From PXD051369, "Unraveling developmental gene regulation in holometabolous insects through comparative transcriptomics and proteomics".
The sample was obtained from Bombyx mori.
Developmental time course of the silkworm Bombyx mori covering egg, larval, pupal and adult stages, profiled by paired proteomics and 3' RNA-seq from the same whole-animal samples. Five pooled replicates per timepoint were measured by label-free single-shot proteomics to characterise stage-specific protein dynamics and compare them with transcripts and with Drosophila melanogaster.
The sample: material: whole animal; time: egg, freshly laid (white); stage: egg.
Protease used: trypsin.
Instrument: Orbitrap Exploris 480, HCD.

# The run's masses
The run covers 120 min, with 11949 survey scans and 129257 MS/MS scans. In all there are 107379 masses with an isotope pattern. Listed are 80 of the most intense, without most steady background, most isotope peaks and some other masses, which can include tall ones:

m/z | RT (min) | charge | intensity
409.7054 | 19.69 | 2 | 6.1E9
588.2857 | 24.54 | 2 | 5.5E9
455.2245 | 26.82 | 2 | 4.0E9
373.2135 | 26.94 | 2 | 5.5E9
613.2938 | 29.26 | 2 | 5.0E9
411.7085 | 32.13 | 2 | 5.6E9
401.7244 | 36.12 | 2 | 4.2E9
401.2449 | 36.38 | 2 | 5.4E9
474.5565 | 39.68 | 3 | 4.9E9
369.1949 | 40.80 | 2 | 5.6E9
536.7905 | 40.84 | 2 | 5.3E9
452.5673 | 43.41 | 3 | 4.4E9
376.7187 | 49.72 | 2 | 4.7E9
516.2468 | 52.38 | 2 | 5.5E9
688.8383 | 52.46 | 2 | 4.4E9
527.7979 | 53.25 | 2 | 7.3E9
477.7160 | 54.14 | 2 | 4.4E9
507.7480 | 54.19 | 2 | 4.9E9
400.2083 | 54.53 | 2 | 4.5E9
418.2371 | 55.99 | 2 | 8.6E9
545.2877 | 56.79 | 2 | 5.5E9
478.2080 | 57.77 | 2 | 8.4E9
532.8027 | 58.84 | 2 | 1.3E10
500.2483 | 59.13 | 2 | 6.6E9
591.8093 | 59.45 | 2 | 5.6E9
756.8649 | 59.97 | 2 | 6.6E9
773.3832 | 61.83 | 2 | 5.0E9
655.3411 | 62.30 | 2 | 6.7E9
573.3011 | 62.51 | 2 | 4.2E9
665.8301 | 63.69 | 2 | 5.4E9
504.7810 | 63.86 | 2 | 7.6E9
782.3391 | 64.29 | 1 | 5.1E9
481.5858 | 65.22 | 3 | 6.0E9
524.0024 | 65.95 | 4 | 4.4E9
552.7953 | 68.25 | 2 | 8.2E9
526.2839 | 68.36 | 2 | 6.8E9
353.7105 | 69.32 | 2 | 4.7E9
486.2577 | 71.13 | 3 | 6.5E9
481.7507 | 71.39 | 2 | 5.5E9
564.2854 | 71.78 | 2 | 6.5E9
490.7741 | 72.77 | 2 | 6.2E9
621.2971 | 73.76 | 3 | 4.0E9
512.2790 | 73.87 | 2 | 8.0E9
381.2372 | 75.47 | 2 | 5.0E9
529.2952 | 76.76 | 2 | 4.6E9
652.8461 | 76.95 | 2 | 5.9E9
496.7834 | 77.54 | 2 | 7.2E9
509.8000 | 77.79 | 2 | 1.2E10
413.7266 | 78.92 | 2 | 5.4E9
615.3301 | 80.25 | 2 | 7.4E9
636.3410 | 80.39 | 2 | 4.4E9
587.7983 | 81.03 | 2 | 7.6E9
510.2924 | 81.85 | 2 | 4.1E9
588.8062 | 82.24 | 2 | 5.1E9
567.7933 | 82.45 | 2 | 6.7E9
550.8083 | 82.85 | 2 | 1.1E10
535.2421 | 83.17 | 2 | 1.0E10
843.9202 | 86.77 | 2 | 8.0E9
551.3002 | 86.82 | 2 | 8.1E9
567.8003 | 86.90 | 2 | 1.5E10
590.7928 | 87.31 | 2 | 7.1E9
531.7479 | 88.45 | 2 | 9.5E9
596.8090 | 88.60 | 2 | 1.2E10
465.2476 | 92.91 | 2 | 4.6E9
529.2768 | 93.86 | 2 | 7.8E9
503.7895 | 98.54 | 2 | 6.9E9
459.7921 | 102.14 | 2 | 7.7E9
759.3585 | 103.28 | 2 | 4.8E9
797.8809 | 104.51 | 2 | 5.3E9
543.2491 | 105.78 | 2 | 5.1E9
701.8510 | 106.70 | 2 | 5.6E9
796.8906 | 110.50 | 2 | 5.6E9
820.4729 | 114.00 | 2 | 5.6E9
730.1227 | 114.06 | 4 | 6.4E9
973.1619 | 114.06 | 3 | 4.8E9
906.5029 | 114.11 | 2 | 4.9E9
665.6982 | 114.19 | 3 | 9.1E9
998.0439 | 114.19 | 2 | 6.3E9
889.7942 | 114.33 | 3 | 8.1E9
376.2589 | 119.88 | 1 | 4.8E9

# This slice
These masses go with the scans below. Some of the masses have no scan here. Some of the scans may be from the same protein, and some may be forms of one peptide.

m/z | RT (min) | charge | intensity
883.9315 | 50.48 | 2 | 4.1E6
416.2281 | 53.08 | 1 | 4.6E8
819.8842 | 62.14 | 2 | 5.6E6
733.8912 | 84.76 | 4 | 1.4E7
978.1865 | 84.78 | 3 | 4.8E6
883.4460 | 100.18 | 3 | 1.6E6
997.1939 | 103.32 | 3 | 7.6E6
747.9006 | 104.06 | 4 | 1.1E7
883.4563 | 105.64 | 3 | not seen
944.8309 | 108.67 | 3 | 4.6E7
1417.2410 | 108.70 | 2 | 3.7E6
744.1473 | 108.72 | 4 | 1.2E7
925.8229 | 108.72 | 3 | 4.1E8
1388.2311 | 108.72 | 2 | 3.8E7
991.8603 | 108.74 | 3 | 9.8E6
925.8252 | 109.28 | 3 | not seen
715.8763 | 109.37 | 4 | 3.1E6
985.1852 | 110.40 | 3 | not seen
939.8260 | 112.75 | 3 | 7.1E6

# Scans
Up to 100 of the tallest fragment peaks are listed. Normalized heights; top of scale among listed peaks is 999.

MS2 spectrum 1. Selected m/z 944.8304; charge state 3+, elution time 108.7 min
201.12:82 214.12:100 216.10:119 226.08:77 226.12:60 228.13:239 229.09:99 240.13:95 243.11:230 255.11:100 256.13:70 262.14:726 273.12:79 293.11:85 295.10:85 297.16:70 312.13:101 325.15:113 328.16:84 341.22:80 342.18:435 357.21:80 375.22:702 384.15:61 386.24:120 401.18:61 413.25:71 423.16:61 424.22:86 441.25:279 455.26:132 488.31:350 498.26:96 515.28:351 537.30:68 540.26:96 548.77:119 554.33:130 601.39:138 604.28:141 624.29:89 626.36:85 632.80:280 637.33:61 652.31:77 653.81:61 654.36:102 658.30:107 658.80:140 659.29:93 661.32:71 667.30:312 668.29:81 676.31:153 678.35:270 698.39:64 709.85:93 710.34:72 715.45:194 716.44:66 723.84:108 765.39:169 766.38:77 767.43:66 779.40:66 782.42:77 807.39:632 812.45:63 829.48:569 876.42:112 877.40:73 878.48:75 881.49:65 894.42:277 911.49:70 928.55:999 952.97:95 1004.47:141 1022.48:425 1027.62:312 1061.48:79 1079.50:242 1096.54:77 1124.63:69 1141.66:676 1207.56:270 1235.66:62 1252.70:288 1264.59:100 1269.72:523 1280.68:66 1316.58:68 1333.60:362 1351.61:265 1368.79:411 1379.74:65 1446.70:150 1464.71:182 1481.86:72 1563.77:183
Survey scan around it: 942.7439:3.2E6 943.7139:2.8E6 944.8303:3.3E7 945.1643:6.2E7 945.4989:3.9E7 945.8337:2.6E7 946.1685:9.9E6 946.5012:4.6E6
Identified fragments:
y2 +DK 262.14
y3 +I 375.22
y4 +I 488.31
y5 +L 601.39
y7 +NN 829.48
y8 +V 928.55
y9 +V 1027.62
y10 +N 1141.66
y11 +Q 1269.72
y12 +V 1368.79
b3 +K[Carbamidomethyl]SL 386.24
b4 +E 515.28
b5 +Y 678.35
b6 +E 807.39
b7 +S 894.42
b8 +Q 1022.48
b9 +G 1079.50
b9(2+) 540.26
b10 +Q 1207.56
b10(2+) 604.28
b11 +G 1264.59
b11(2+) 632.80
b12 +S 1351.61
b12(2+) 676.31
b13 +I 1464.71
b14 +V 1563.77
b17(2+) +QNV 952.97
y3-H2O 357.21
y7-NH3 812.45
y10-NH3 1124.63
y11-NH3 1252.70
y11-H2O(2+) 626.36
b2-NH3 256.13
b4-NH3 498.26
b5-NH3 661.32
b7-H2O 876.42
b7-NH3 877.40
b8-H2O 1004.47
b11-NH3(2+) 624.29
b12-H2O 1333.60
b12-H2O(2+) 667.30
b13-H2O 1446.70
b13-H2O(2+) 723.84
a6 779.40
SL internal 201.12
NV internal 214.12
SQ internal 216.10
VQ internal 228.13
NN internal 229.09
QN internal 243.11
SQG-H2O internal 255.11
SQG internal 273.12
EY internal 293.11
VNN internal 328.16
VQN internal 342.18
SQGQ internal 401.18
VQNV internal 441.25
IVQN internal 455.26
Candidates, best first: {"K[Carbamidomethyl]SLEYESQGQGSIVQNVVNNLIIDK": "low", "[Carbamidomethyl]-KSLEYESQGQGSIVQNVVNNLIIDK": "very low"}

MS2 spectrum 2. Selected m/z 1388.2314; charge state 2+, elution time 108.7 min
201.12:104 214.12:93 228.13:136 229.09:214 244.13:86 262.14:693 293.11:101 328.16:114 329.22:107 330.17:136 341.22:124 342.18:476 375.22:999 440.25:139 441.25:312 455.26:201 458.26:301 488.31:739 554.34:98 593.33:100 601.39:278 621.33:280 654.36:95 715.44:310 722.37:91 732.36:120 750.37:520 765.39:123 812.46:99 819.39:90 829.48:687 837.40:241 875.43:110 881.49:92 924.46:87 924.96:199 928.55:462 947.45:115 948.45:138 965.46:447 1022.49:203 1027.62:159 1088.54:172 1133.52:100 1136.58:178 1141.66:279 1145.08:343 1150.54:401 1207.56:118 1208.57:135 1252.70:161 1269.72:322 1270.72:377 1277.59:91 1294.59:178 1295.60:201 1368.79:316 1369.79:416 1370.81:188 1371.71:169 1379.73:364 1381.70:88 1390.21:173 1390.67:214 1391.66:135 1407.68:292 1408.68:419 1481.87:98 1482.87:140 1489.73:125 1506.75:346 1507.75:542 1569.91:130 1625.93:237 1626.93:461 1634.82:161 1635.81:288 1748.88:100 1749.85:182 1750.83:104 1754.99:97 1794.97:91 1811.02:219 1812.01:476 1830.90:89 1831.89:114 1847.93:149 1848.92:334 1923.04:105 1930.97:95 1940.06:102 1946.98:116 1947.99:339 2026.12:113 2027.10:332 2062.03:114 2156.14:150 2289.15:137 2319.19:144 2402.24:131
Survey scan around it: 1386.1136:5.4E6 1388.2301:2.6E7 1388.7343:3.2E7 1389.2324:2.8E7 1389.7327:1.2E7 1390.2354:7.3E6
Identified fragments:
y2 +DK 262.14
y3 +I 375.22
y4 +I 488.31
y5 +L 601.39
y6 +N 715.44
y7 +N 829.48
y8 +V 928.55
y9 +V 1027.62
y10 +N 1141.66
y11 +Q 1269.72
y12 +V 1368.79
y13 +I 1481.87
y15 +GS 1625.93
y17 +GQ 1811.02
b3 +KSL 329.22
b4 +E 458.26
b5 +Y 621.33
b6 +E 750.37
b7 +S 837.40
b8 +Q 965.46
b9 +G 1022.49
b10 +Q 1150.54
b11 +G 1207.56
b12 +S 1294.59
b13 +I 1407.68
b14 +V 1506.75
b15 +Q 1634.82
b17 +NV 1847.93
b17(2+) 924.46
b18 +V 1946.98
y2-H2O 244.13
y7-NH3 812.46
y11-NH3 1252.70
b4-H2O 440.25
b6-H2O 732.36
b7-H2O 819.39
b8-H2O 947.45
b10-NH3 1133.52
b14-NH3 1489.73
b17-NH3 1830.90
a5 593.33
a6 722.37
prec-NH3(2+) 1379.73
SL internal 201.12
NV internal 214.12
VQ internal 228.13
NN internal 229.09
EY internal 293.11
VNN internal 328.16
SLE internal 330.17
IVQ internal 341.22
VQN internal 342.18
VQNV internal 441.25
IVQN internal 455.26
b8-H2O+i 948.45
b11+i 1208.57
y11+i 1270.72
b12+i 1295.60
y12+i 1369.79
b13+i 1408.68
y13+i 1482.87
b14+i 1507.75
y15+i 1626.93
b17-NH3+i 1831.89
Candidates, best first: {"KSLEYESQGQGSIVQNVVNNLIIDK": "high"}

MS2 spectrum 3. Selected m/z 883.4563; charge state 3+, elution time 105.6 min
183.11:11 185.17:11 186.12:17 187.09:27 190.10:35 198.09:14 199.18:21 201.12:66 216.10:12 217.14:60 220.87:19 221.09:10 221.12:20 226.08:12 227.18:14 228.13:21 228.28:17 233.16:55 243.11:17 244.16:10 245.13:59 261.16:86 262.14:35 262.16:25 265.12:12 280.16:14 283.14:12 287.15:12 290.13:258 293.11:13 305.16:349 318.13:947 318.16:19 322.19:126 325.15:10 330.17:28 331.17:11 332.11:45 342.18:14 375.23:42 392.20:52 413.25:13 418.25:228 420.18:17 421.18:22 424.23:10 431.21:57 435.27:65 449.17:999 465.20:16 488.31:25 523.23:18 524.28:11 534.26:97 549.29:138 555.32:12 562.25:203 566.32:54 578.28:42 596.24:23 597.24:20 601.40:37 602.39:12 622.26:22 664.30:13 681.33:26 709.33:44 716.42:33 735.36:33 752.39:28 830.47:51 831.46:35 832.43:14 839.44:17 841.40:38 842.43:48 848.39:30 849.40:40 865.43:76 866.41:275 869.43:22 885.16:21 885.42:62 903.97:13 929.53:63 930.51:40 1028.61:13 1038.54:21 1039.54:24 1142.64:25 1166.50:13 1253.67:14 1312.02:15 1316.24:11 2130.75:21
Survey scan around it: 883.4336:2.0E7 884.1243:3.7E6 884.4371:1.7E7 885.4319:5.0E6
Relative to scan 2, the neutral mass is about 127.10 Da lighter. Recurring here: that scan's y2, y3, y4 and y5. Shifted by that mass: scan 2's y11 to 1142.64 (y10 here).
Identified fragments:
y2 +DK 262.14
y3 +I 375.23
y4 +I 488.31
y5 +L 601.40
y6 +N[Deamidated] 716.42
y7 +N 830.47
y8 +V 929.53
y9 +V 1028.61
y10 +N 1142.64
b2 +SL 201.12
b3 +E 330.17
b5 +YE 622.26
b11 1166.50
y11-NH3 1253.67
b2-H2O 183.11
Candidates, best first: {"SLEYESQGQGSIVQNVVNN[Deamidated]LIIDK": "fairly high"}

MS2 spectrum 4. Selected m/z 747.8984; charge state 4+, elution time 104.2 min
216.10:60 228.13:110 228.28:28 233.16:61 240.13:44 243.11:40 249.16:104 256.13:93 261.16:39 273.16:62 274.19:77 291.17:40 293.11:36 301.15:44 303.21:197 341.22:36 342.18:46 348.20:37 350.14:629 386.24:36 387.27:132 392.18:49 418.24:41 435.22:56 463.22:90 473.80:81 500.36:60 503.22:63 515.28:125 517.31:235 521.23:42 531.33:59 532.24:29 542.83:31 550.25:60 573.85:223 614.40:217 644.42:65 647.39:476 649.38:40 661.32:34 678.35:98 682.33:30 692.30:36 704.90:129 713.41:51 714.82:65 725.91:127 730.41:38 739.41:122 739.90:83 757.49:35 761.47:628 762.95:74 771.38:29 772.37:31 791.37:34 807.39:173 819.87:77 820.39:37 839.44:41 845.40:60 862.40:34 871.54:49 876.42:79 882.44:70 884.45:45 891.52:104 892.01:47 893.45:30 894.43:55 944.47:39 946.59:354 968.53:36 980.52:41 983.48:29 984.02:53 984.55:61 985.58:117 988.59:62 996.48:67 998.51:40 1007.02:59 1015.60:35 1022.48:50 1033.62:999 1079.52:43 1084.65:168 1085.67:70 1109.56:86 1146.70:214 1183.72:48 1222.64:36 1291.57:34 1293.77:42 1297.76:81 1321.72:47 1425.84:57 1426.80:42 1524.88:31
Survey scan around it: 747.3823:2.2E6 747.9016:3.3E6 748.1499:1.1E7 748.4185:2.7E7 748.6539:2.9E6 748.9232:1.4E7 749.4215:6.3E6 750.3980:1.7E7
Identified fragments:
y2 +KR 303.21
y3 +D 418.24
y4 +I 531.33
y5 +I 644.42
y6 +L 757.49
y7 +N 871.54
y8 +N 985.58
y9 +V 1084.65
y9(2+) 542.83
y10 +V 1183.72
y11 +N 1297.76
y11(2+) 649.38
y12 +Q 1425.84
y12(2+) 713.41
y13 +V 1524.88
y13(2+) 762.95
y16(2+) +GSI 891.52
b2 +[Carbamidomethyl]-KS 273.16
b3 +L 386.24
b4 +E 515.28
b5 +Y 678.35
b6 +E 807.39
b7 +S 894.43
b8 +Q 1022.48
b9 +G 1079.52
y12-NH3(2+) 704.90
b2-NH3 256.13
b5-NH3 661.32
b7-H2O 876.42
b17-NH3(2+) 944.47
GQG internal 243.11
IVQ internal 341.22
VQN internal 342.18
Candidates, best first: {"[Carbamidomethyl]-KSLEYESQGQGSIVQNVVNNLIIDKR": "very low", "K[Carbamidomethyl]SLEYESQGQGSIVQNVVNNLIIDKR": "very low"}

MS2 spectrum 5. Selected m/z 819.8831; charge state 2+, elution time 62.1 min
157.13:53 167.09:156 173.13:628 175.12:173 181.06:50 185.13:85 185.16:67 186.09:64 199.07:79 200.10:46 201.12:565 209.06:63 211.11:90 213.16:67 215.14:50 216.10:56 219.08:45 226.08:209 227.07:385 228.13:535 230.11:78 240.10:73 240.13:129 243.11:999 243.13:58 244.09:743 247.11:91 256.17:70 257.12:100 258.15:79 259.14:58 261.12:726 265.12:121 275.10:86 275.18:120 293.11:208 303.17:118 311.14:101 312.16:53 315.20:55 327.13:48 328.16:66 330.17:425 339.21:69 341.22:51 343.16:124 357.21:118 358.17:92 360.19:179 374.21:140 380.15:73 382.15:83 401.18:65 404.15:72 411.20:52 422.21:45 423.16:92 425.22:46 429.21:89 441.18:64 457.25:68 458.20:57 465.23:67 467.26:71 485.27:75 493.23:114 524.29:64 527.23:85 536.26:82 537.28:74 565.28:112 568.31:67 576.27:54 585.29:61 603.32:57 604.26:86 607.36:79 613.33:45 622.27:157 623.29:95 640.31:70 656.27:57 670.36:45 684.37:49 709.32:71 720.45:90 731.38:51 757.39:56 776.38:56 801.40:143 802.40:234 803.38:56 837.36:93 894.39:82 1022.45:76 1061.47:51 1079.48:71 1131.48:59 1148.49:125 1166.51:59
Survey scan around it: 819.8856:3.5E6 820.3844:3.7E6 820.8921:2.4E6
Compared with scan 3, the neutral mass is about 1009.60 Da lighter. Shared peaks include that scan's b2, b3, b5 and b11.
Identified fragments:
y2 +QN 261.12
y3 +V 360.19
y8 802.40
b2 +SL 201.12
b3 +E 330.17
b4 +Y 493.23
b5 +E 622.27
b7 +SQ 837.36
b8 +G 894.39
b9 +Q 1022.45
b10 +G 1079.48
b11 +S 1166.51
y2-H2O 243.11
y2-NH3 244.09
y3-NH3 343.16
b3-H2O 312.16
b5-H2O 604.26
b10-H2O 1061.47
b11-H2O 1148.49
a2 173.13
a4 465.23
GSI-H2O internal 240.13
GSI internal 258.15
IVQ internal 341.22
YES internal 380.15
SQGQ internal 401.18
Candidates, best first: {"SLEYESQGQGSIVQN": "high"}

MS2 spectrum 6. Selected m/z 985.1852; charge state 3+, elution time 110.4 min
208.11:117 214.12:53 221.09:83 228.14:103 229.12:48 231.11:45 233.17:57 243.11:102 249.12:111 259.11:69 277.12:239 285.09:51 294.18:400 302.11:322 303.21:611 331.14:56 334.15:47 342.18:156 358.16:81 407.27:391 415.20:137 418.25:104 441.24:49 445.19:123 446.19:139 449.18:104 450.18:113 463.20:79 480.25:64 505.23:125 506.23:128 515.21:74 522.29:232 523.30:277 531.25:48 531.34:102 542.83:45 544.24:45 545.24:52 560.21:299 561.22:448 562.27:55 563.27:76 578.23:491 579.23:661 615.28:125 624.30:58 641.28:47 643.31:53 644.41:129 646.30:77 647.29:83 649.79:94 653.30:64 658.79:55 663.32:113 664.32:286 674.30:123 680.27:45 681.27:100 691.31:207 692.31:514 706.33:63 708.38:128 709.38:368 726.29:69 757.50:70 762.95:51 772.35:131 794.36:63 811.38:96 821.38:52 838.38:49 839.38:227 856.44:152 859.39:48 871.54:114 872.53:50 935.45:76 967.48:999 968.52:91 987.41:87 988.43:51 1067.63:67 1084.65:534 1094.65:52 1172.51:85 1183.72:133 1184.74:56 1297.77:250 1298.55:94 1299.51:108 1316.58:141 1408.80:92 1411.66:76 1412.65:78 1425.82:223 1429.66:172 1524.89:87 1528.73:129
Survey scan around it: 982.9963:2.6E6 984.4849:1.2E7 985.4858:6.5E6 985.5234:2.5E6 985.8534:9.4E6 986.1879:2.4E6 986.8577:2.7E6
Identified fragments:
y2 +KR 303.21
y3 +D 418.25
y5 +II 644.41
y6 +L 757.50
y7 +N 871.54
y9 +VN 1084.65
y9(2+) 542.83
y10 +V 1183.72
y11 +N 1297.77
y12 +Q 1425.82
y13 +V 1524.89
y13(2+) 762.95
b4 480.25
b5 +Y 643.31
b6 +E 772.35
b7 +S 859.39
b10 +QGQ 1172.51
b11(2+) +G 615.28
b12 +S 1316.58
b12(2+) 658.79
b13 +I 1429.66
b14 +V 1528.73
b17(2+) +QNV 935.45
y9-NH3 1067.63
y12-NH3 1408.80
b12-H2O 1298.55
b12-H2O(2+) 649.79
b13-H2O 1411.66
b13-NH3 1412.65
b13-H2O(2+) 706.33
GQG internal 243.11
VQN internal 342.18
VQNV internal 441.24
Candidates, best first: {"KSLEYESQGQGSIVQNVVNNLIIDKR with a sodium ion in place of a proton (+21.982 Da) (unlocalised)": "fairly high"}

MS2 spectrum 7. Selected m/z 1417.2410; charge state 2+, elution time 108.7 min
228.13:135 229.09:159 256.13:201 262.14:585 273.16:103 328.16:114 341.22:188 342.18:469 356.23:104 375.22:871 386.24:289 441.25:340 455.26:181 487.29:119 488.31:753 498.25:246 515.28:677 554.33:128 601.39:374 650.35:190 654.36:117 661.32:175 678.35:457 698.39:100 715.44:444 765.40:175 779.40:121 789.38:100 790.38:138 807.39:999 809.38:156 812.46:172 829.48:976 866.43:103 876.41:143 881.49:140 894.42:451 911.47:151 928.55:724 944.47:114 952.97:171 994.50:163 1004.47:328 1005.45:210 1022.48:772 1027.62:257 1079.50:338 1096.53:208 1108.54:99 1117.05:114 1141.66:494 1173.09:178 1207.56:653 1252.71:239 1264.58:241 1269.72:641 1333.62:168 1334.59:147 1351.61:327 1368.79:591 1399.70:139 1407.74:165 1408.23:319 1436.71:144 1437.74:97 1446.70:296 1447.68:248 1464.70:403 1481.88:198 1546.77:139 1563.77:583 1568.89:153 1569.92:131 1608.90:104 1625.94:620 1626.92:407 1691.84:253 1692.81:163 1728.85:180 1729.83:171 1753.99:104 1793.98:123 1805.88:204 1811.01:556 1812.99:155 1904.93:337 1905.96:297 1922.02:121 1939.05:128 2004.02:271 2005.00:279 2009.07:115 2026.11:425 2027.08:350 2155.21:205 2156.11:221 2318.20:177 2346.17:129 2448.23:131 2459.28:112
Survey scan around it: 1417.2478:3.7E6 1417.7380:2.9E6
Against scan 2, the neutral mass is about 58.02 Da heavier. Shared peaks include that scan's y8, y9, y10, y11, y12, y13, y15 and y17. Shifted by that mass: that scan's b15 to 1692.81, b18 to 2005.00.
Identified fragments:
y2 +DK 262.14
y3 +I 375.22
y4 +I 488.31
y5 +L 601.39
y6 +N 715.44
y7 +N 829.48
y8 +V 928.55
y9 +V 1027.62
y10 +N 1141.66
y11 +Q 1269.72
y12 +V 1368.79
y13 +I 1481.88
y15 +GS 1625.94
y16 +Q 1753.99
y17 +G 1811.01
y18 +Q 1939.05
y19 +S 2026.11
y21 +YE 2318.20
b15 1692.81
b18 +NVV 2005.00
b20(2+) +NN 1117.05
b21 +L 2346.17
y7-NH3 812.46
y15-NH3 1608.90
y17-NH3 1793.98
y18-NH3 1922.02
y19-NH3 2009.07
b2-H2O 256.13
b4-H2O 498.25
b5-H2O 661.32
b8-H2O 1005.45
b12-H2O 1334.59
b13-H2O 1447.68
b17-H2O(2+) 944.47
prec-H2O(2+) 1408.23
VQ internal 228.13
NN internal 229.09
VNN internal 328.16
IVQ internal 341.22
VQN internal 342.18
VQNV internal 441.25
IVQN internal 455.26
Candidates, best first: {"K[Carboxymethyl]SLEYESQGQGSIVQNVVNNLIIDK": "medium"}

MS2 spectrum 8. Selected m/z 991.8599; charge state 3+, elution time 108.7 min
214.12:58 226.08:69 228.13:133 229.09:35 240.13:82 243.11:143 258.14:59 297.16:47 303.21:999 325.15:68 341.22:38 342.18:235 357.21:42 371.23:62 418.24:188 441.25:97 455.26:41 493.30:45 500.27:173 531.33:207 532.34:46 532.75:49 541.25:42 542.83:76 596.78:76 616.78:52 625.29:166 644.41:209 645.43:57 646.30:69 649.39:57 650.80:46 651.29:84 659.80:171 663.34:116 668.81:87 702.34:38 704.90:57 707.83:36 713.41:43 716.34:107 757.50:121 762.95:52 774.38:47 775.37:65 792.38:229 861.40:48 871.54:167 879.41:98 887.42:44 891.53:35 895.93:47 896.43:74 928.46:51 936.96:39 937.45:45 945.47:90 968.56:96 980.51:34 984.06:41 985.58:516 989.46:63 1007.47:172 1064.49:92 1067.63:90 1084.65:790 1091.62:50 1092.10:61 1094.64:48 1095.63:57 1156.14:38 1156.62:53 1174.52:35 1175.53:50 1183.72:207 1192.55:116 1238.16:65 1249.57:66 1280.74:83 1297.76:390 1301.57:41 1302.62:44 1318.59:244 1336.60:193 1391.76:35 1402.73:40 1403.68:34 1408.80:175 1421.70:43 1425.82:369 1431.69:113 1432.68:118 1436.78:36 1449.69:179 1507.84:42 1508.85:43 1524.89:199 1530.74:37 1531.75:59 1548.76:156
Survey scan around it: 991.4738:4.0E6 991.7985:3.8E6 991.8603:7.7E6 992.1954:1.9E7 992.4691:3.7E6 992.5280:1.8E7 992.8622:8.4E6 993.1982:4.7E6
Compared with scan 6, the neutral mass is about 20.02 Da heavier. Recurring here: scan 6's y7, y9, y9(2+), y10, y11, y12, y13 and y13(2+). Moved by the same mass: scan 6's b4 to 500.27, b5 to 663.34, b6 to 792.38, b7 to 879.41, b10 to 1192.55.
Identified fragments:
y2 +KR 303.21
y3 +D 418.24
y4 +I 531.33
y5 +I 644.41
y6 +L 757.50
y7 +N 871.54
y8 +N 985.58
y8(2+) 493.30
y9 +V 1084.65
y9(2+) 542.83
y10 +V 1183.72
y11 +N 1297.76
y11(2+) 649.39
y12 +Q 1425.82
y12(2+) 713.41
y13 +V 1524.89
y13(2+) 762.95
y18(2+) 984.06
b2 +[Acetyl]-KS 258.14
b3 +L 371.23
b4 +E 500.27
b5 +Y 663.34
b6 +E 792.38
b7 +S 879.41
b8 +Q 1007.47
b9 +G 1064.49
b9(2+) 532.75
b10 +Q 1192.55
b10(2+) 596.78
b11 +G 1249.57
b11(2+) 625.29
b12 +S 1336.60
b12(2+) 668.81
b13 +I 1449.69
b14 +V 1548.76
b16(2+) +QN 895.93
b17(2+) +V 945.47
y8-NH3 968.56
y9-NH3 1067.63
y11-NH3 1280.74
y12-NH3 1408.80
y12-NH3(2+) 704.90
b2-H2O 240.13
b7-H2O 861.40
b8-H2O 989.46
b10-NH3 1175.53
b11-NH3(2+) 616.78
b12-H2O 1318.59
b12-H2O(2+) 659.80
b13-H2O 1431.69
b13-H2O(2+) 716.34
b14-H2O 1530.74
b16-NH3(2+) 887.42
b17-NH3(2+) 936.96
a13 1421.70
NV internal 214.12
VQ internal 228.13
NN internal 229.09
QN internal 243.11
VQN internal 342.18
IDK internal 357.21
VQNV internal 441.25
IVQN internal 455.26
b16(2+)+i 896.43
b13-H2O+i 1432.68
b14-H2O+i 1531.75
Candidates, best first: {"[Acetyl]-KSLEYESQGQGSIVQNVVNNLIIDKR": "fairly high"}

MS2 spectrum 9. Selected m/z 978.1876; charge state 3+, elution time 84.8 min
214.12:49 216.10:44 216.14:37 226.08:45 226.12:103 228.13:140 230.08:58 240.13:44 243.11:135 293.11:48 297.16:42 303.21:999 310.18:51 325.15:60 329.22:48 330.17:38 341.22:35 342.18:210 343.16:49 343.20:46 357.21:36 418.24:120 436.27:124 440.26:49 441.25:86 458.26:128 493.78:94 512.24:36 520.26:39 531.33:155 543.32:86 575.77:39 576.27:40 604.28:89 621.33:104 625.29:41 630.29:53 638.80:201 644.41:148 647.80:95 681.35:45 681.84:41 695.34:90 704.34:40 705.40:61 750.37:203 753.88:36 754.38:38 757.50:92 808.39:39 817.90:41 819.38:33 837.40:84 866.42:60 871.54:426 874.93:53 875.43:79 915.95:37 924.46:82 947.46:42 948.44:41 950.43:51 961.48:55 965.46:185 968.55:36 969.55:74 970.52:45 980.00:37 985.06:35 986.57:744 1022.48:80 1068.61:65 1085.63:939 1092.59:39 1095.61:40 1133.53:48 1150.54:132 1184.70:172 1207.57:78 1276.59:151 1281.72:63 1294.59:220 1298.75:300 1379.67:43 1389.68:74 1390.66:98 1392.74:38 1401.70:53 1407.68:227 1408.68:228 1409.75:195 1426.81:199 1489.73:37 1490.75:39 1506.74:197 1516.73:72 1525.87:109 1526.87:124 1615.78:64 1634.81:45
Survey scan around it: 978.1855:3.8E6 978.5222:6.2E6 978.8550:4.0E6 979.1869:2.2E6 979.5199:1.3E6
Against scan 6, the neutral mass is about 20.99 Da lighter. The peaks in common include that scan's y2, y3, y5, y6 and y7.
Identified fragments:
y2 +KR 303.21
y3 +D 418.24
y4 +I 531.33
y5 +I 644.41
y6 +L 757.50
y7 +N 871.54
y7(2+) 436.27
y8 +N[Deamidated] 986.57
y8(2+) 493.78
y9 +V 1085.63
y9(2+) 543.32
y10 +V 1184.70
y11 +N 1298.75
y12 +Q 1426.81
y13 +V 1525.87
b2 +KS 216.14
b3 +L 329.22
b4 +E 458.26
b5 +Y 621.33
b6 +E 750.37
b7 +S 837.40
b8 +Q 965.46
b9 +G 1022.48
b10 +Q 1150.54
b10(2+) 575.77
b11 +G 1207.57
b11(2+) 604.28
b12 +S 1294.59
b12(2+) 647.80
b13 +I 1407.68
b13(2+) 704.34
b14 +V 1506.74
b14(2+) 753.88
b15 +Q 1634.81
b15(2+) 817.90
b16(2+) +N 874.93
b17(2+) +V 924.46
y8-H2O 968.55
y8-NH3 969.55
y9-NH3 1068.61
y11-NH3 1281.72
y12-NH3(2+) 705.40
b4-H2O 440.26
b7-H2O 819.38
b12-H2O 1276.59
b12-H2O(2+) 638.80
b13-H2O 1389.68
b13-NH3 1390.66
b13-H2O(2+) 695.34
b14-NH3 1489.73
b16-NH3(2+) 866.42
b17-NH3(2+) 915.95
NV internal 214.12
SQ internal 216.10
VQ internal 228.13
N[Deamidated]N internal 230.08
QN internal 243.11
EY internal 293.11
SLE internal 330.17
IVQ internal 341.22
VQN internal 342.18
N[Deamidated]NL internal 343.16
IDK internal 357.21
VQNV internal 441.25
b10(2+)+i 576.27
b14(2+)+i 754.38
b16(2+)+i 875.43
b13+i 1408.68
y13+i 1526.87
Candidates, best first: {"KSLEYESQGQGSIVQNVVN[Deamidated]NLIIDKR": "high"}

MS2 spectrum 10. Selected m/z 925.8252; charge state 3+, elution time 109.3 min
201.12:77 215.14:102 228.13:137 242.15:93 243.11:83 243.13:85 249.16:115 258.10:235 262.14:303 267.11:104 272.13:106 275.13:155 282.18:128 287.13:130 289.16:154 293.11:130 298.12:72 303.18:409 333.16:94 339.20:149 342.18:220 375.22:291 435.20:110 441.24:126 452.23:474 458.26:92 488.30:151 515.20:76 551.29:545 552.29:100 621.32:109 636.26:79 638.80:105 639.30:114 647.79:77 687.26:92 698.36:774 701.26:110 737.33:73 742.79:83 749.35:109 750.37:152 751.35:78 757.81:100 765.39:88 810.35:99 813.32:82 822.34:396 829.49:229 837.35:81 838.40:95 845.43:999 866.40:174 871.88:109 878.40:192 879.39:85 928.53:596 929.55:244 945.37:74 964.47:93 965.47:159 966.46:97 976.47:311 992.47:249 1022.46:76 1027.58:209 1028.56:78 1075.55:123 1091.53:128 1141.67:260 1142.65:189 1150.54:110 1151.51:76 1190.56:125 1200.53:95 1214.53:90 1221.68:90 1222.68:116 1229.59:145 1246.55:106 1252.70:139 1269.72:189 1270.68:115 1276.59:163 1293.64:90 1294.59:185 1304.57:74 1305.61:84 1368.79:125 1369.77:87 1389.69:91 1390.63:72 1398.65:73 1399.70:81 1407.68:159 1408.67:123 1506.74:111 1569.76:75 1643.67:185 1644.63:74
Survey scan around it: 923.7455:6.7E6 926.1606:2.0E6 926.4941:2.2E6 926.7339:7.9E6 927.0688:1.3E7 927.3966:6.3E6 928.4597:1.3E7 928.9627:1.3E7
Same neutral mass as scan 2, in a different charge state. The peaks in common include scan 2's b14, y2, y3, y4, y7, y10, y11 and y12.
Identified fragments:
y2 +DK 262.14
y3 +I 375.22
y4 +I 488.30
y7 +NNL 829.49
y10 +NVV 1141.67
y11 +Q 1269.72
y12 +V 1368.79
b4 458.26
b5 +Y 621.32
b6 +E 750.37
b8 +SQ 965.47
b9 +G 1022.46
b10 +Q 1150.54
b12 +GS 1294.59
b12(2+) 647.79
b13 +I 1407.68
b14 +V 1506.74
y11-NH3 1252.70
b4-NH3 441.24
b12-H2O 1276.59
b12-H2O(2+) 638.80
b12-NH3(2+) 639.30
b13-H2O 1389.69
b13-NH3 1390.63
GQG internal 243.11
VQN internal 342.18
Candidates, best first: {"KSLEYESQGQGSIVQNVVNNLIIDK": "high"}

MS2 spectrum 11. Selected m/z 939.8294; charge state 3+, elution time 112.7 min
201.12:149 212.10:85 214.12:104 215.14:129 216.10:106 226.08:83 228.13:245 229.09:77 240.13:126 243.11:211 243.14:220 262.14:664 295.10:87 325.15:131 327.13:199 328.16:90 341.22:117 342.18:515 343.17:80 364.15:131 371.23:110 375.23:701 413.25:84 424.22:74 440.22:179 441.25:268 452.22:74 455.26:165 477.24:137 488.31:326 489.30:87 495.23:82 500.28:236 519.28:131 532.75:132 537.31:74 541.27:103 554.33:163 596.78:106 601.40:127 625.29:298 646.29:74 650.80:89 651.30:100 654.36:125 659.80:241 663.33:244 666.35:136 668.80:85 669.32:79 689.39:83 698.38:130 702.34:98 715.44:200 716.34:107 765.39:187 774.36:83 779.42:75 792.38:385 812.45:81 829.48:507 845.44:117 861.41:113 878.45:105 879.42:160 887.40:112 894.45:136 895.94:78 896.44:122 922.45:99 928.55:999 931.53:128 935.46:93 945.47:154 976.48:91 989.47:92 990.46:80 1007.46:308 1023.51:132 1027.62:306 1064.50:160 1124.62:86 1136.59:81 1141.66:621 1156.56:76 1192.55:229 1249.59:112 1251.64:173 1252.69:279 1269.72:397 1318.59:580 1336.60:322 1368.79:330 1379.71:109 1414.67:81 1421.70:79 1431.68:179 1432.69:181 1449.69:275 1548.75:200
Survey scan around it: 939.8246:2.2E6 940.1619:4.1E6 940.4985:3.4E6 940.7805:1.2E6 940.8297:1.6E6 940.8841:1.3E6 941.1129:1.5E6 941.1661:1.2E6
Relative to scan 10, the neutral mass is about 42.01 Da heavier. The peaks in common include scan 10's y2, y3, y4, y7, y10, y11 and y12. Moved by the same mass: that scan's b4 to 500.28, b5 to 663.33, b6 to 792.38, b8 to 1007.46, b9 to 1064.50.
Identified fragments:
y2 +DK 262.14
y3 +I 375.23
y4 +I 488.31
y5 +L 601.40
y6 +N 715.44
y7 +N 829.48
y8 +V 928.55
y9 +V 1027.62
y10 +N 1141.66
y11 +Q 1269.72
y12 +V 1368.79
b3 +[Acetyl]-KSL 371.23
b4 +E 500.28
b5 +Y 663.33
b6 +E 792.38
b7 +S 879.42
b7(2+) 440.22
b8 +Q 1007.46
b9 +G 1064.50
b9(2+) 532.75
b10 +Q 1192.55
b10(2+) 596.78
b11 +G 1249.59
b11(2+) 625.29
b12 +S 1336.60
b12(2+) 668.80
b13 +I 1449.69
b14 +V 1548.75
b16(2+) +QN 895.94
b17(2+) +V 945.47
y7-NH3 812.45
y10-NH3 1124.62
y11-NH3 1252.69
b2-H2O 240.13
b6-H2O 774.36
b7-H2O 861.41
b8-H2O 989.47
b8-NH3 990.46
b8-H2O(2+) 495.23
b12-H2O 1318.59
b12-H2O(2+) 659.80
b13-H2O 1431.68
b13-NH3 1432.69
b13-H2O(2+) 716.34
a13 1421.70
SL internal 201.12
NV internal 214.12
LE-CO internal 215.14
SQ internal 216.10
VQ internal 228.13
NN internal 229.09
QN internal 243.11
LE internal 243.14
VNN internal 328.16
IVQ internal 341.22
VQN internal 342.18
VQNV internal 441.25
IVQN internal 455.26
b16(2+)+i 896.44
Candidates, best first: {"[Acetyl]-KSLEYESQGQGSIVQNVVNNLIIDK": "medium"}

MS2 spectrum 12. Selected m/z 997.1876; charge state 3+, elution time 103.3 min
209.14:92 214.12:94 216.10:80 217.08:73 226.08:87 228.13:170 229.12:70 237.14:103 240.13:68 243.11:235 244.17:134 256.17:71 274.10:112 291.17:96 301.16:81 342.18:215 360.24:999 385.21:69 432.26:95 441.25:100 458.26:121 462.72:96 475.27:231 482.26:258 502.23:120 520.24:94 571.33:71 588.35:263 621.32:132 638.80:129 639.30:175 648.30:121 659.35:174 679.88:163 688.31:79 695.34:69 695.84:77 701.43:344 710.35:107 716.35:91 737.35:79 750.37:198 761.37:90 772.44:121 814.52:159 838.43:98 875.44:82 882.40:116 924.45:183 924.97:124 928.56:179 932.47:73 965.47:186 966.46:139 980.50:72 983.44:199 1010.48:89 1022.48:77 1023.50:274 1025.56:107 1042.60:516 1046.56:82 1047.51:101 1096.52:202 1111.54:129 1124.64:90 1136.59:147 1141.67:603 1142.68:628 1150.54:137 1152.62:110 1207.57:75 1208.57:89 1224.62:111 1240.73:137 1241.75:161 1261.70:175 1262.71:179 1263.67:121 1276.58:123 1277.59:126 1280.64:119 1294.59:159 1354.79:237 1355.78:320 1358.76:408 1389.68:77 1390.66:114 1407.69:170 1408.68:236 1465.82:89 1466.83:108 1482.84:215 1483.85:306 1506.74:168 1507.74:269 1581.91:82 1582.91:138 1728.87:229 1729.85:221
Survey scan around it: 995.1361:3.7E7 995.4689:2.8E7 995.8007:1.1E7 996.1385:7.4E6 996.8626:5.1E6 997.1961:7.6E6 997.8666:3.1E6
Identified fragments:
y9 1142.68
y10 +V 1241.75
y11 +N 1355.78
y12 +Q 1483.85
y13 +V 1582.91
b4 458.26
b5 +Y 621.32
b6 +E 750.37
b8 +SQ 965.47
b9 +G 1022.48
b10 +Q 1150.54
b11 +G 1207.57
b12 +S 1294.59
b13 +I 1407.69
b14 +V 1506.74
b17(2+) +QNV 924.45
y4-H2O 571.33
y8-H2O 1025.56
y9-H2O 1124.64
y12-H2O 1465.82
y12-NH3 1466.83
b12-H2O 1276.58
b12-NH3 1277.59
b12-H2O(2+) 638.80
b12-NH3(2+) 639.30
b13-H2O 1389.68
b13-NH3 1390.66
b13-H2O(2+) 695.34
b13-NH3(2+) 695.84
GQG internal 243.11
VQN internal 342.18
VQNV internal 441.25
b11+i 1208.57
b13+i 1408.68
b14+i 1507.74
Candidates, best first: {"KSLEYESQGQGSIVQNVVNNLIIDK[Carboxymethyl]R": "very low"}

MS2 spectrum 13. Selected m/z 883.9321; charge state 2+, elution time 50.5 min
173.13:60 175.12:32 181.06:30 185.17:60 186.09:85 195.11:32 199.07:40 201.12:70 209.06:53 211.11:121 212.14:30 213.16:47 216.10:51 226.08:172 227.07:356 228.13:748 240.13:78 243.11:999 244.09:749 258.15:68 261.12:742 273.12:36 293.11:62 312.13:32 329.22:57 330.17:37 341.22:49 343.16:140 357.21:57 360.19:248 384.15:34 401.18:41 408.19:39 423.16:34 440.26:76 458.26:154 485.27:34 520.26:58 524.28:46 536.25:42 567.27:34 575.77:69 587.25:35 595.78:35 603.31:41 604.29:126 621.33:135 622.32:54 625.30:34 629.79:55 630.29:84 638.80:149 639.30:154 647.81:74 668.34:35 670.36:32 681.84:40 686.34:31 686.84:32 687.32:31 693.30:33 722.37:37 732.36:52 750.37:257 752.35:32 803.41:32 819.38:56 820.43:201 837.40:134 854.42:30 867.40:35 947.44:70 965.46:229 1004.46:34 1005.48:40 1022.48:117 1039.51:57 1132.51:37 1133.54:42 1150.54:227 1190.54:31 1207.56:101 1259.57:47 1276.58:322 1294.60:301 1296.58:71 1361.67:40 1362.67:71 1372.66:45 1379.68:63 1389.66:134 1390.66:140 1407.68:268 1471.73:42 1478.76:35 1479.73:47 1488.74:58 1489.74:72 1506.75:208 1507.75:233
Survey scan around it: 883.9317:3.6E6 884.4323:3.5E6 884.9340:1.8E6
Against scan 5, this peptide measures about 128.10 Da heavier. Recurring here: scan 5's y2 and y3. Shifted by that mass: scan 5's b2 to 329.22 (b3 here), b3 to 458.26 (b4 here), b4 to 621.33 (b5 here), b5 to 750.37 (b6 here), b7 to 965.46 (b8 here).
Identified fragments:
y2 +QN 261.12
y3 +V 360.19
b3 +KSL 329.22
b4 +E 458.26
b5 +Y 621.33
b6 +E 750.37
b7 +S 837.40
b8 +Q 965.46
b9 +G 1022.48
b10 +Q 1150.54
b10(2+) 575.77
b11 +G 1207.56
b11(2+) 604.29
b12 +S 1294.60
b12(2+) 647.81
b13 +I 1407.68
b14 +V 1506.75
y2-H2O 243.11
y2-NH3 244.09
y3-NH3 343.16
b4-H2O 440.26
b5-H2O 603.31
b6-H2O 732.36
b7-H2O 819.38
b8-H2O 947.44
b9-H2O 1004.46
b10-H2O 1132.51
b11-NH3 1190.54
b11-NH3(2+) 595.78
b12-H2O 1276.58
b12-H2O(2+) 638.80
b12-NH3(2+) 639.30
b13-H2O 1389.66
b13-NH3 1390.66
b14-H2O 1488.74
b14-NH3 1489.74
a6 722.37
a13 1379.68
a14 1478.76
SL-CO internal 173.13
IV-CO internal 185.17
QG internal 186.09
SL internal 201.12
IV internal 213.16
SQ internal 216.10
VQ internal 228.13
GSI-H2O internal 240.13
GSI internal 258.15
SQG internal 273.12
EY internal 293.11
SLE internal 330.17
IVQ internal 341.22
GSIV internal 357.21
SQGQ internal 401.18
b14+i 1507.75
Candidates, best first: {"KSLEYESQGQGSIVQN": "high"}

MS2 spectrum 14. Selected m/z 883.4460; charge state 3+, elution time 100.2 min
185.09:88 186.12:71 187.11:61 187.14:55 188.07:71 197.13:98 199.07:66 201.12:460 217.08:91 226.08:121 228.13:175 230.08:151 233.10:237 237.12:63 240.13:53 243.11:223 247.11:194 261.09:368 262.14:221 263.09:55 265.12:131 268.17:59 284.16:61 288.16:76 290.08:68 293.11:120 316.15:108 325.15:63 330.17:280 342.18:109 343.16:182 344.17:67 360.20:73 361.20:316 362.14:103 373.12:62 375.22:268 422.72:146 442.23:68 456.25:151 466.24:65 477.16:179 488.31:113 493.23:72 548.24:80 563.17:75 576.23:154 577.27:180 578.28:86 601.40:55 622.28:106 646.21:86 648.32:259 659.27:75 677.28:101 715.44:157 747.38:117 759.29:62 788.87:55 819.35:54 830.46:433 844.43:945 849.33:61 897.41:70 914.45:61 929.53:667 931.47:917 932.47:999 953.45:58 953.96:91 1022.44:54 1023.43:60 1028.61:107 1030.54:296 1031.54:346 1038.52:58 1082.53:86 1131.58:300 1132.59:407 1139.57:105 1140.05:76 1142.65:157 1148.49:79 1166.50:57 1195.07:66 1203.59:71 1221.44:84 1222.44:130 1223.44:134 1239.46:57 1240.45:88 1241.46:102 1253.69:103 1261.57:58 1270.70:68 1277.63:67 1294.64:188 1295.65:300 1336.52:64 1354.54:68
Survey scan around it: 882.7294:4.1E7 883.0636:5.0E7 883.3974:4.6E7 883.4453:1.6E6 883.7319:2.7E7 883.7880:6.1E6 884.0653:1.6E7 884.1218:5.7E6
The same precursor as scan 3, but 5 min earlier. A modification may sit on another residue here, which would move the fragments between the two sites. Recurring here: that scan's y2, y3, y4, y5, y7, y8, y9 and y10.
Identified fragments:
y2 +DK 262.14
y3 +I 375.22
y4 +I 488.31
y5 +L 601.40
y6 +N 715.44
y7 +N[Deamidated] 830.46
y8 +V 929.53
y9 +V 1028.61
y10 +N 1142.65
y11 +Q 1270.70
b2 +SL 201.12
b3 +E 330.17
b4 +Y 493.23
b5 +E 622.28
b9 1022.44
b11 +GS 1166.50
y11-NH3 1253.69
b7-H2O 819.35
b11-H2O 1148.49
b12-H2O 1261.57
GQG internal 243.11
VQN internal 342.18
N[Deamidated]NL internal 343.16
VN[Deamidated]NL internal 442.23
N[Deamidated]NLI internal 456.25
Candidates, best first: {"SLEYESQGQGSIVQNVVN[Deamidated]NLIIDK": "fairly high"}

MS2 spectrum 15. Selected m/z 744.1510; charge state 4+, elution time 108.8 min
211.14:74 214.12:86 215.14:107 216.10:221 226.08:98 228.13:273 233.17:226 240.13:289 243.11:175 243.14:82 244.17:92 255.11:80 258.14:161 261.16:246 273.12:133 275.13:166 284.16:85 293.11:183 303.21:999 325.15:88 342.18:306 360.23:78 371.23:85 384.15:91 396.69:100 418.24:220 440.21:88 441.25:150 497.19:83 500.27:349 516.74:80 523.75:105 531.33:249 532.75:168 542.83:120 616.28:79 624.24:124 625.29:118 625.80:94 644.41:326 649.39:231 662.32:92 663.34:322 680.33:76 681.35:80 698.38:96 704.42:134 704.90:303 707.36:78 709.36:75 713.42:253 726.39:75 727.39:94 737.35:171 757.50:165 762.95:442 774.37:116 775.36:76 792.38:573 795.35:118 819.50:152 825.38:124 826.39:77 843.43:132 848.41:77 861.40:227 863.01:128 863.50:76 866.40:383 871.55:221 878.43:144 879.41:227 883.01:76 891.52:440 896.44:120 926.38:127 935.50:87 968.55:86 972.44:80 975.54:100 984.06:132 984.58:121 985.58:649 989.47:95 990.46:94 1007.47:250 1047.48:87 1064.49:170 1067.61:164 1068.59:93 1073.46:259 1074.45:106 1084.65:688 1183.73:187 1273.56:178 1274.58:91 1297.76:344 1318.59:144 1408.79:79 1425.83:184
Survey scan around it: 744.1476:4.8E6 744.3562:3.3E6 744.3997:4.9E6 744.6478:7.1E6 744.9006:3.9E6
The same neutral mass as scan 8, in a different charge state and at about the same time. The peaks in common include that scan's y9(2+), y10, y11, y11(2+), y12, y12(2+), y13(2+) and y18(2+).
Identified fragments:
y2 +KR 303.21
y3 +D 418.24
y4 +I 531.33
y5 +I 644.41
y6 +L 757.50
y7 +N 871.55
y8 +N 985.58
y9 +V 1084.65
y9(2+) 542.83
y10 +V 1183.73
y11 +N 1297.76
y11(2+) 649.39
y12 +Q 1425.83
y12(2+) 713.42
y13(2+) +V 762.95
y14(2+) +I 819.50
y15(2+) +S 863.01
y16(2+) +G 891.52
y18(2+) +GQ 984.06
b2 +[Acetyl]-KS 258.14
b3 +L 371.23
b4 +E 500.27
b5 +Y 663.34
b6 +E 792.38
b6(2+) 396.69
b7 +S 879.41
b7(2+) 440.21
b8 +Q 1007.47
b9 +G 1064.49
b9(2+) 532.75
b11(2+) +QG 625.29
y8-NH3 968.55
y9-NH3 1067.61
y12-NH3 1408.79
y12-H2O(2+) 704.42
y12-NH3(2+) 704.90
y16-NH3(2+) 883.01
y18-NH3(2+) 975.54
b2-H2O 240.13
b6-H2O 774.37
b6-NH3 775.36
b7-H2O 861.40
b8-H2O 989.47
b8-NH3 990.46
b9-NH3 1047.48
b9-H2O(2+) 523.75
b11-H2O(2+) 616.28
b12-H2O 1318.59
NV internal 214.12
LE-CO internal 215.14
SQ internal 216.10
VQ internal 228.13
QN internal 243.11
LE internal 243.14
SQG-H2O internal 255.11
SQG internal 273.12
EY internal 293.11
VQN internal 342.18
VQNV internal 441.25
Candidates, best first: {"[Acetyl]-KSLEYESQGQGSIVQNVVNNLIIDKR": "fairly high"}

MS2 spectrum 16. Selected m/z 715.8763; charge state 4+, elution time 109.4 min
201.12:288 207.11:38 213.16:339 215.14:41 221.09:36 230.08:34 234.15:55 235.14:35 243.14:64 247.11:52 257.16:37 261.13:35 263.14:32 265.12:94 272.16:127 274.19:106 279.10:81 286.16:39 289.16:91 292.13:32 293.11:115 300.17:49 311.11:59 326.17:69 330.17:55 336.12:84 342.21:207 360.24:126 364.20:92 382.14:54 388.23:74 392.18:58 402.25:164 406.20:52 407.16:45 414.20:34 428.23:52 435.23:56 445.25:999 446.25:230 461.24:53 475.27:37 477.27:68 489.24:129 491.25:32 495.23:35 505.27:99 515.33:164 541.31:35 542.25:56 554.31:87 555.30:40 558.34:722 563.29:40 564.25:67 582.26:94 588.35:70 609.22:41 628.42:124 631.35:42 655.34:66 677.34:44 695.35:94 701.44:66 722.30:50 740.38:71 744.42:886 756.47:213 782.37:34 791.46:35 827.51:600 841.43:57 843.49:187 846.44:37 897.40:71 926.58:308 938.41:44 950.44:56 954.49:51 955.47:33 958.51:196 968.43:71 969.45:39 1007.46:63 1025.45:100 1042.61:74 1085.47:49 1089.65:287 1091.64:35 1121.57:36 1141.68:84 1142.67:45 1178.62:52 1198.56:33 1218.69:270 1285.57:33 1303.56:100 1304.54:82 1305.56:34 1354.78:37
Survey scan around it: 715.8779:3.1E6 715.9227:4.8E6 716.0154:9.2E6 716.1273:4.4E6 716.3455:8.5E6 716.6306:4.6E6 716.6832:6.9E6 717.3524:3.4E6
Identified fragments:
y2 +K[Carbamidomethyl]R 360.24
y3 +D 475.27
y4 +I 588.35
y5 +I 701.44
y8 +NNL 1042.61
y9 +V 1141.68
y11 +NV 1354.78
y13(2+) +VQ 791.46
b2 +SL 201.12
b3 +E 330.17
Candidates, best first: {"SLEYESQGQGSIVQNVVNNLIIDK[Carbamidomethyl]R": "low"}

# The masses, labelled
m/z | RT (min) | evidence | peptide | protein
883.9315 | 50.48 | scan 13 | KSLEYESQGQGSIVQN | Low molecular mass lipoprotein PBMHP-12 (P09335)
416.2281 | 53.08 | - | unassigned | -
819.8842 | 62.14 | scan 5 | SLEYESQGQGSIVQN | Low molecular mass lipoprotein PBMHP-12 (P09335)
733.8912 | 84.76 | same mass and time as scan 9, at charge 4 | KSLEYESQGQGSIVQNVVN[Deamidated]NLIIDKR | Low molecular mass lipoprotein PBMHP-12 (P09335)
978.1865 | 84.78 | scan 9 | KSLEYESQGQGSIVQNVVN[Deamidated]NLIIDKR | Low molecular mass lipoprotein PBMHP-12 (P09335)
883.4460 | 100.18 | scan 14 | SLEYESQGQGSIVQNVVN[Deamidated]NLIIDK | Low molecular mass lipoprotein PBMHP-12 (P09335)
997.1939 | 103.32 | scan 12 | KSLEYESQGQGSIVQNVVNNLIIDK[Carboxymethyl]R (only a guess) | Low molecular mass lipoprotein PBMHP-12 (P09335), if the peptide is right
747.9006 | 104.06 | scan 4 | [Carbamidomethyl]-KSLEYESQGQGSIVQNVVNNLIIDKR (only a guess) | Low molecular mass lipoprotein PBMHP-12 (P09335), if the peptide is right
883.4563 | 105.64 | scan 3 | SLEYESQGQGSIVQNVVNN[Deamidated]LIIDK | Low molecular mass lipoprotein PBMHP-12 (P09335)
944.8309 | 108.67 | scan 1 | K[Carbamidomethyl]SLEYESQGQGSIVQNVVNNLIIDK (uncertain) | Low molecular mass lipoprotein PBMHP-12 (P09335), if the peptide is right
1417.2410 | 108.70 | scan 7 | K[Carboxymethyl]SLEYESQGQGSIVQNVVNNLIIDK (uncertain) | Low molecular mass lipoprotein PBMHP-12 (P09335), if the peptide is right
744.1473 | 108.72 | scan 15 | [Acetyl]-KSLEYESQGQGSIVQNVVNNLIIDKR | Low molecular mass lipoprotein PBMHP-12 (P09335)
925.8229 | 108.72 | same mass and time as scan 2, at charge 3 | KSLEYESQGQGSIVQNVVNNLIIDK | Low molecular mass lipoprotein PBMHP-12 (P09335)
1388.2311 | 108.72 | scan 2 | KSLEYESQGQGSIVQNVVNNLIIDK | Low molecular mass lipoprotein PBMHP-12 (P09335)
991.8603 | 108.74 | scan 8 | [Acetyl]-KSLEYESQGQGSIVQNVVNNLIIDKR | Low molecular mass lipoprotein PBMHP-12 (P09335)
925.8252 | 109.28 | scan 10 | KSLEYESQGQGSIVQNVVNNLIIDK | Low molecular mass lipoprotein PBMHP-12 (P09335)
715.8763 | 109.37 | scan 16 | SLEYESQGQGSIVQNVVNNLIIDK[Carbamidomethyl]R (only a guess) | Low molecular mass lipoprotein PBMHP-12 (P09335), if the peptide is right
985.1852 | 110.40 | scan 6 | KSLEYESQGQGSIVQNVVNNLIIDKR, carrying a sodium ion in place of a proton (+21.982 Da) at an undetermined site | Low molecular mass lipoprotein PBMHP-12 (P09335)
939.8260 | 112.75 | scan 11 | [Acetyl]-KSLEYESQGQGSIVQNVVNNLIIDK (uncertain) | Low molecular mass lipoprotein PBMHP-12 (P09335), if the peptide is right

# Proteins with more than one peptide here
- Scans 2, 3, 5, 6, 8, 9, 10, 13, 14 and 15: 5 peptides of Low molecular mass lipoprotein PBMHP-12 (P09335). These scans cover residues 52-77 of its 264 residues. Scans 1, 4, 7, 11, 12 and 16 may belong here too.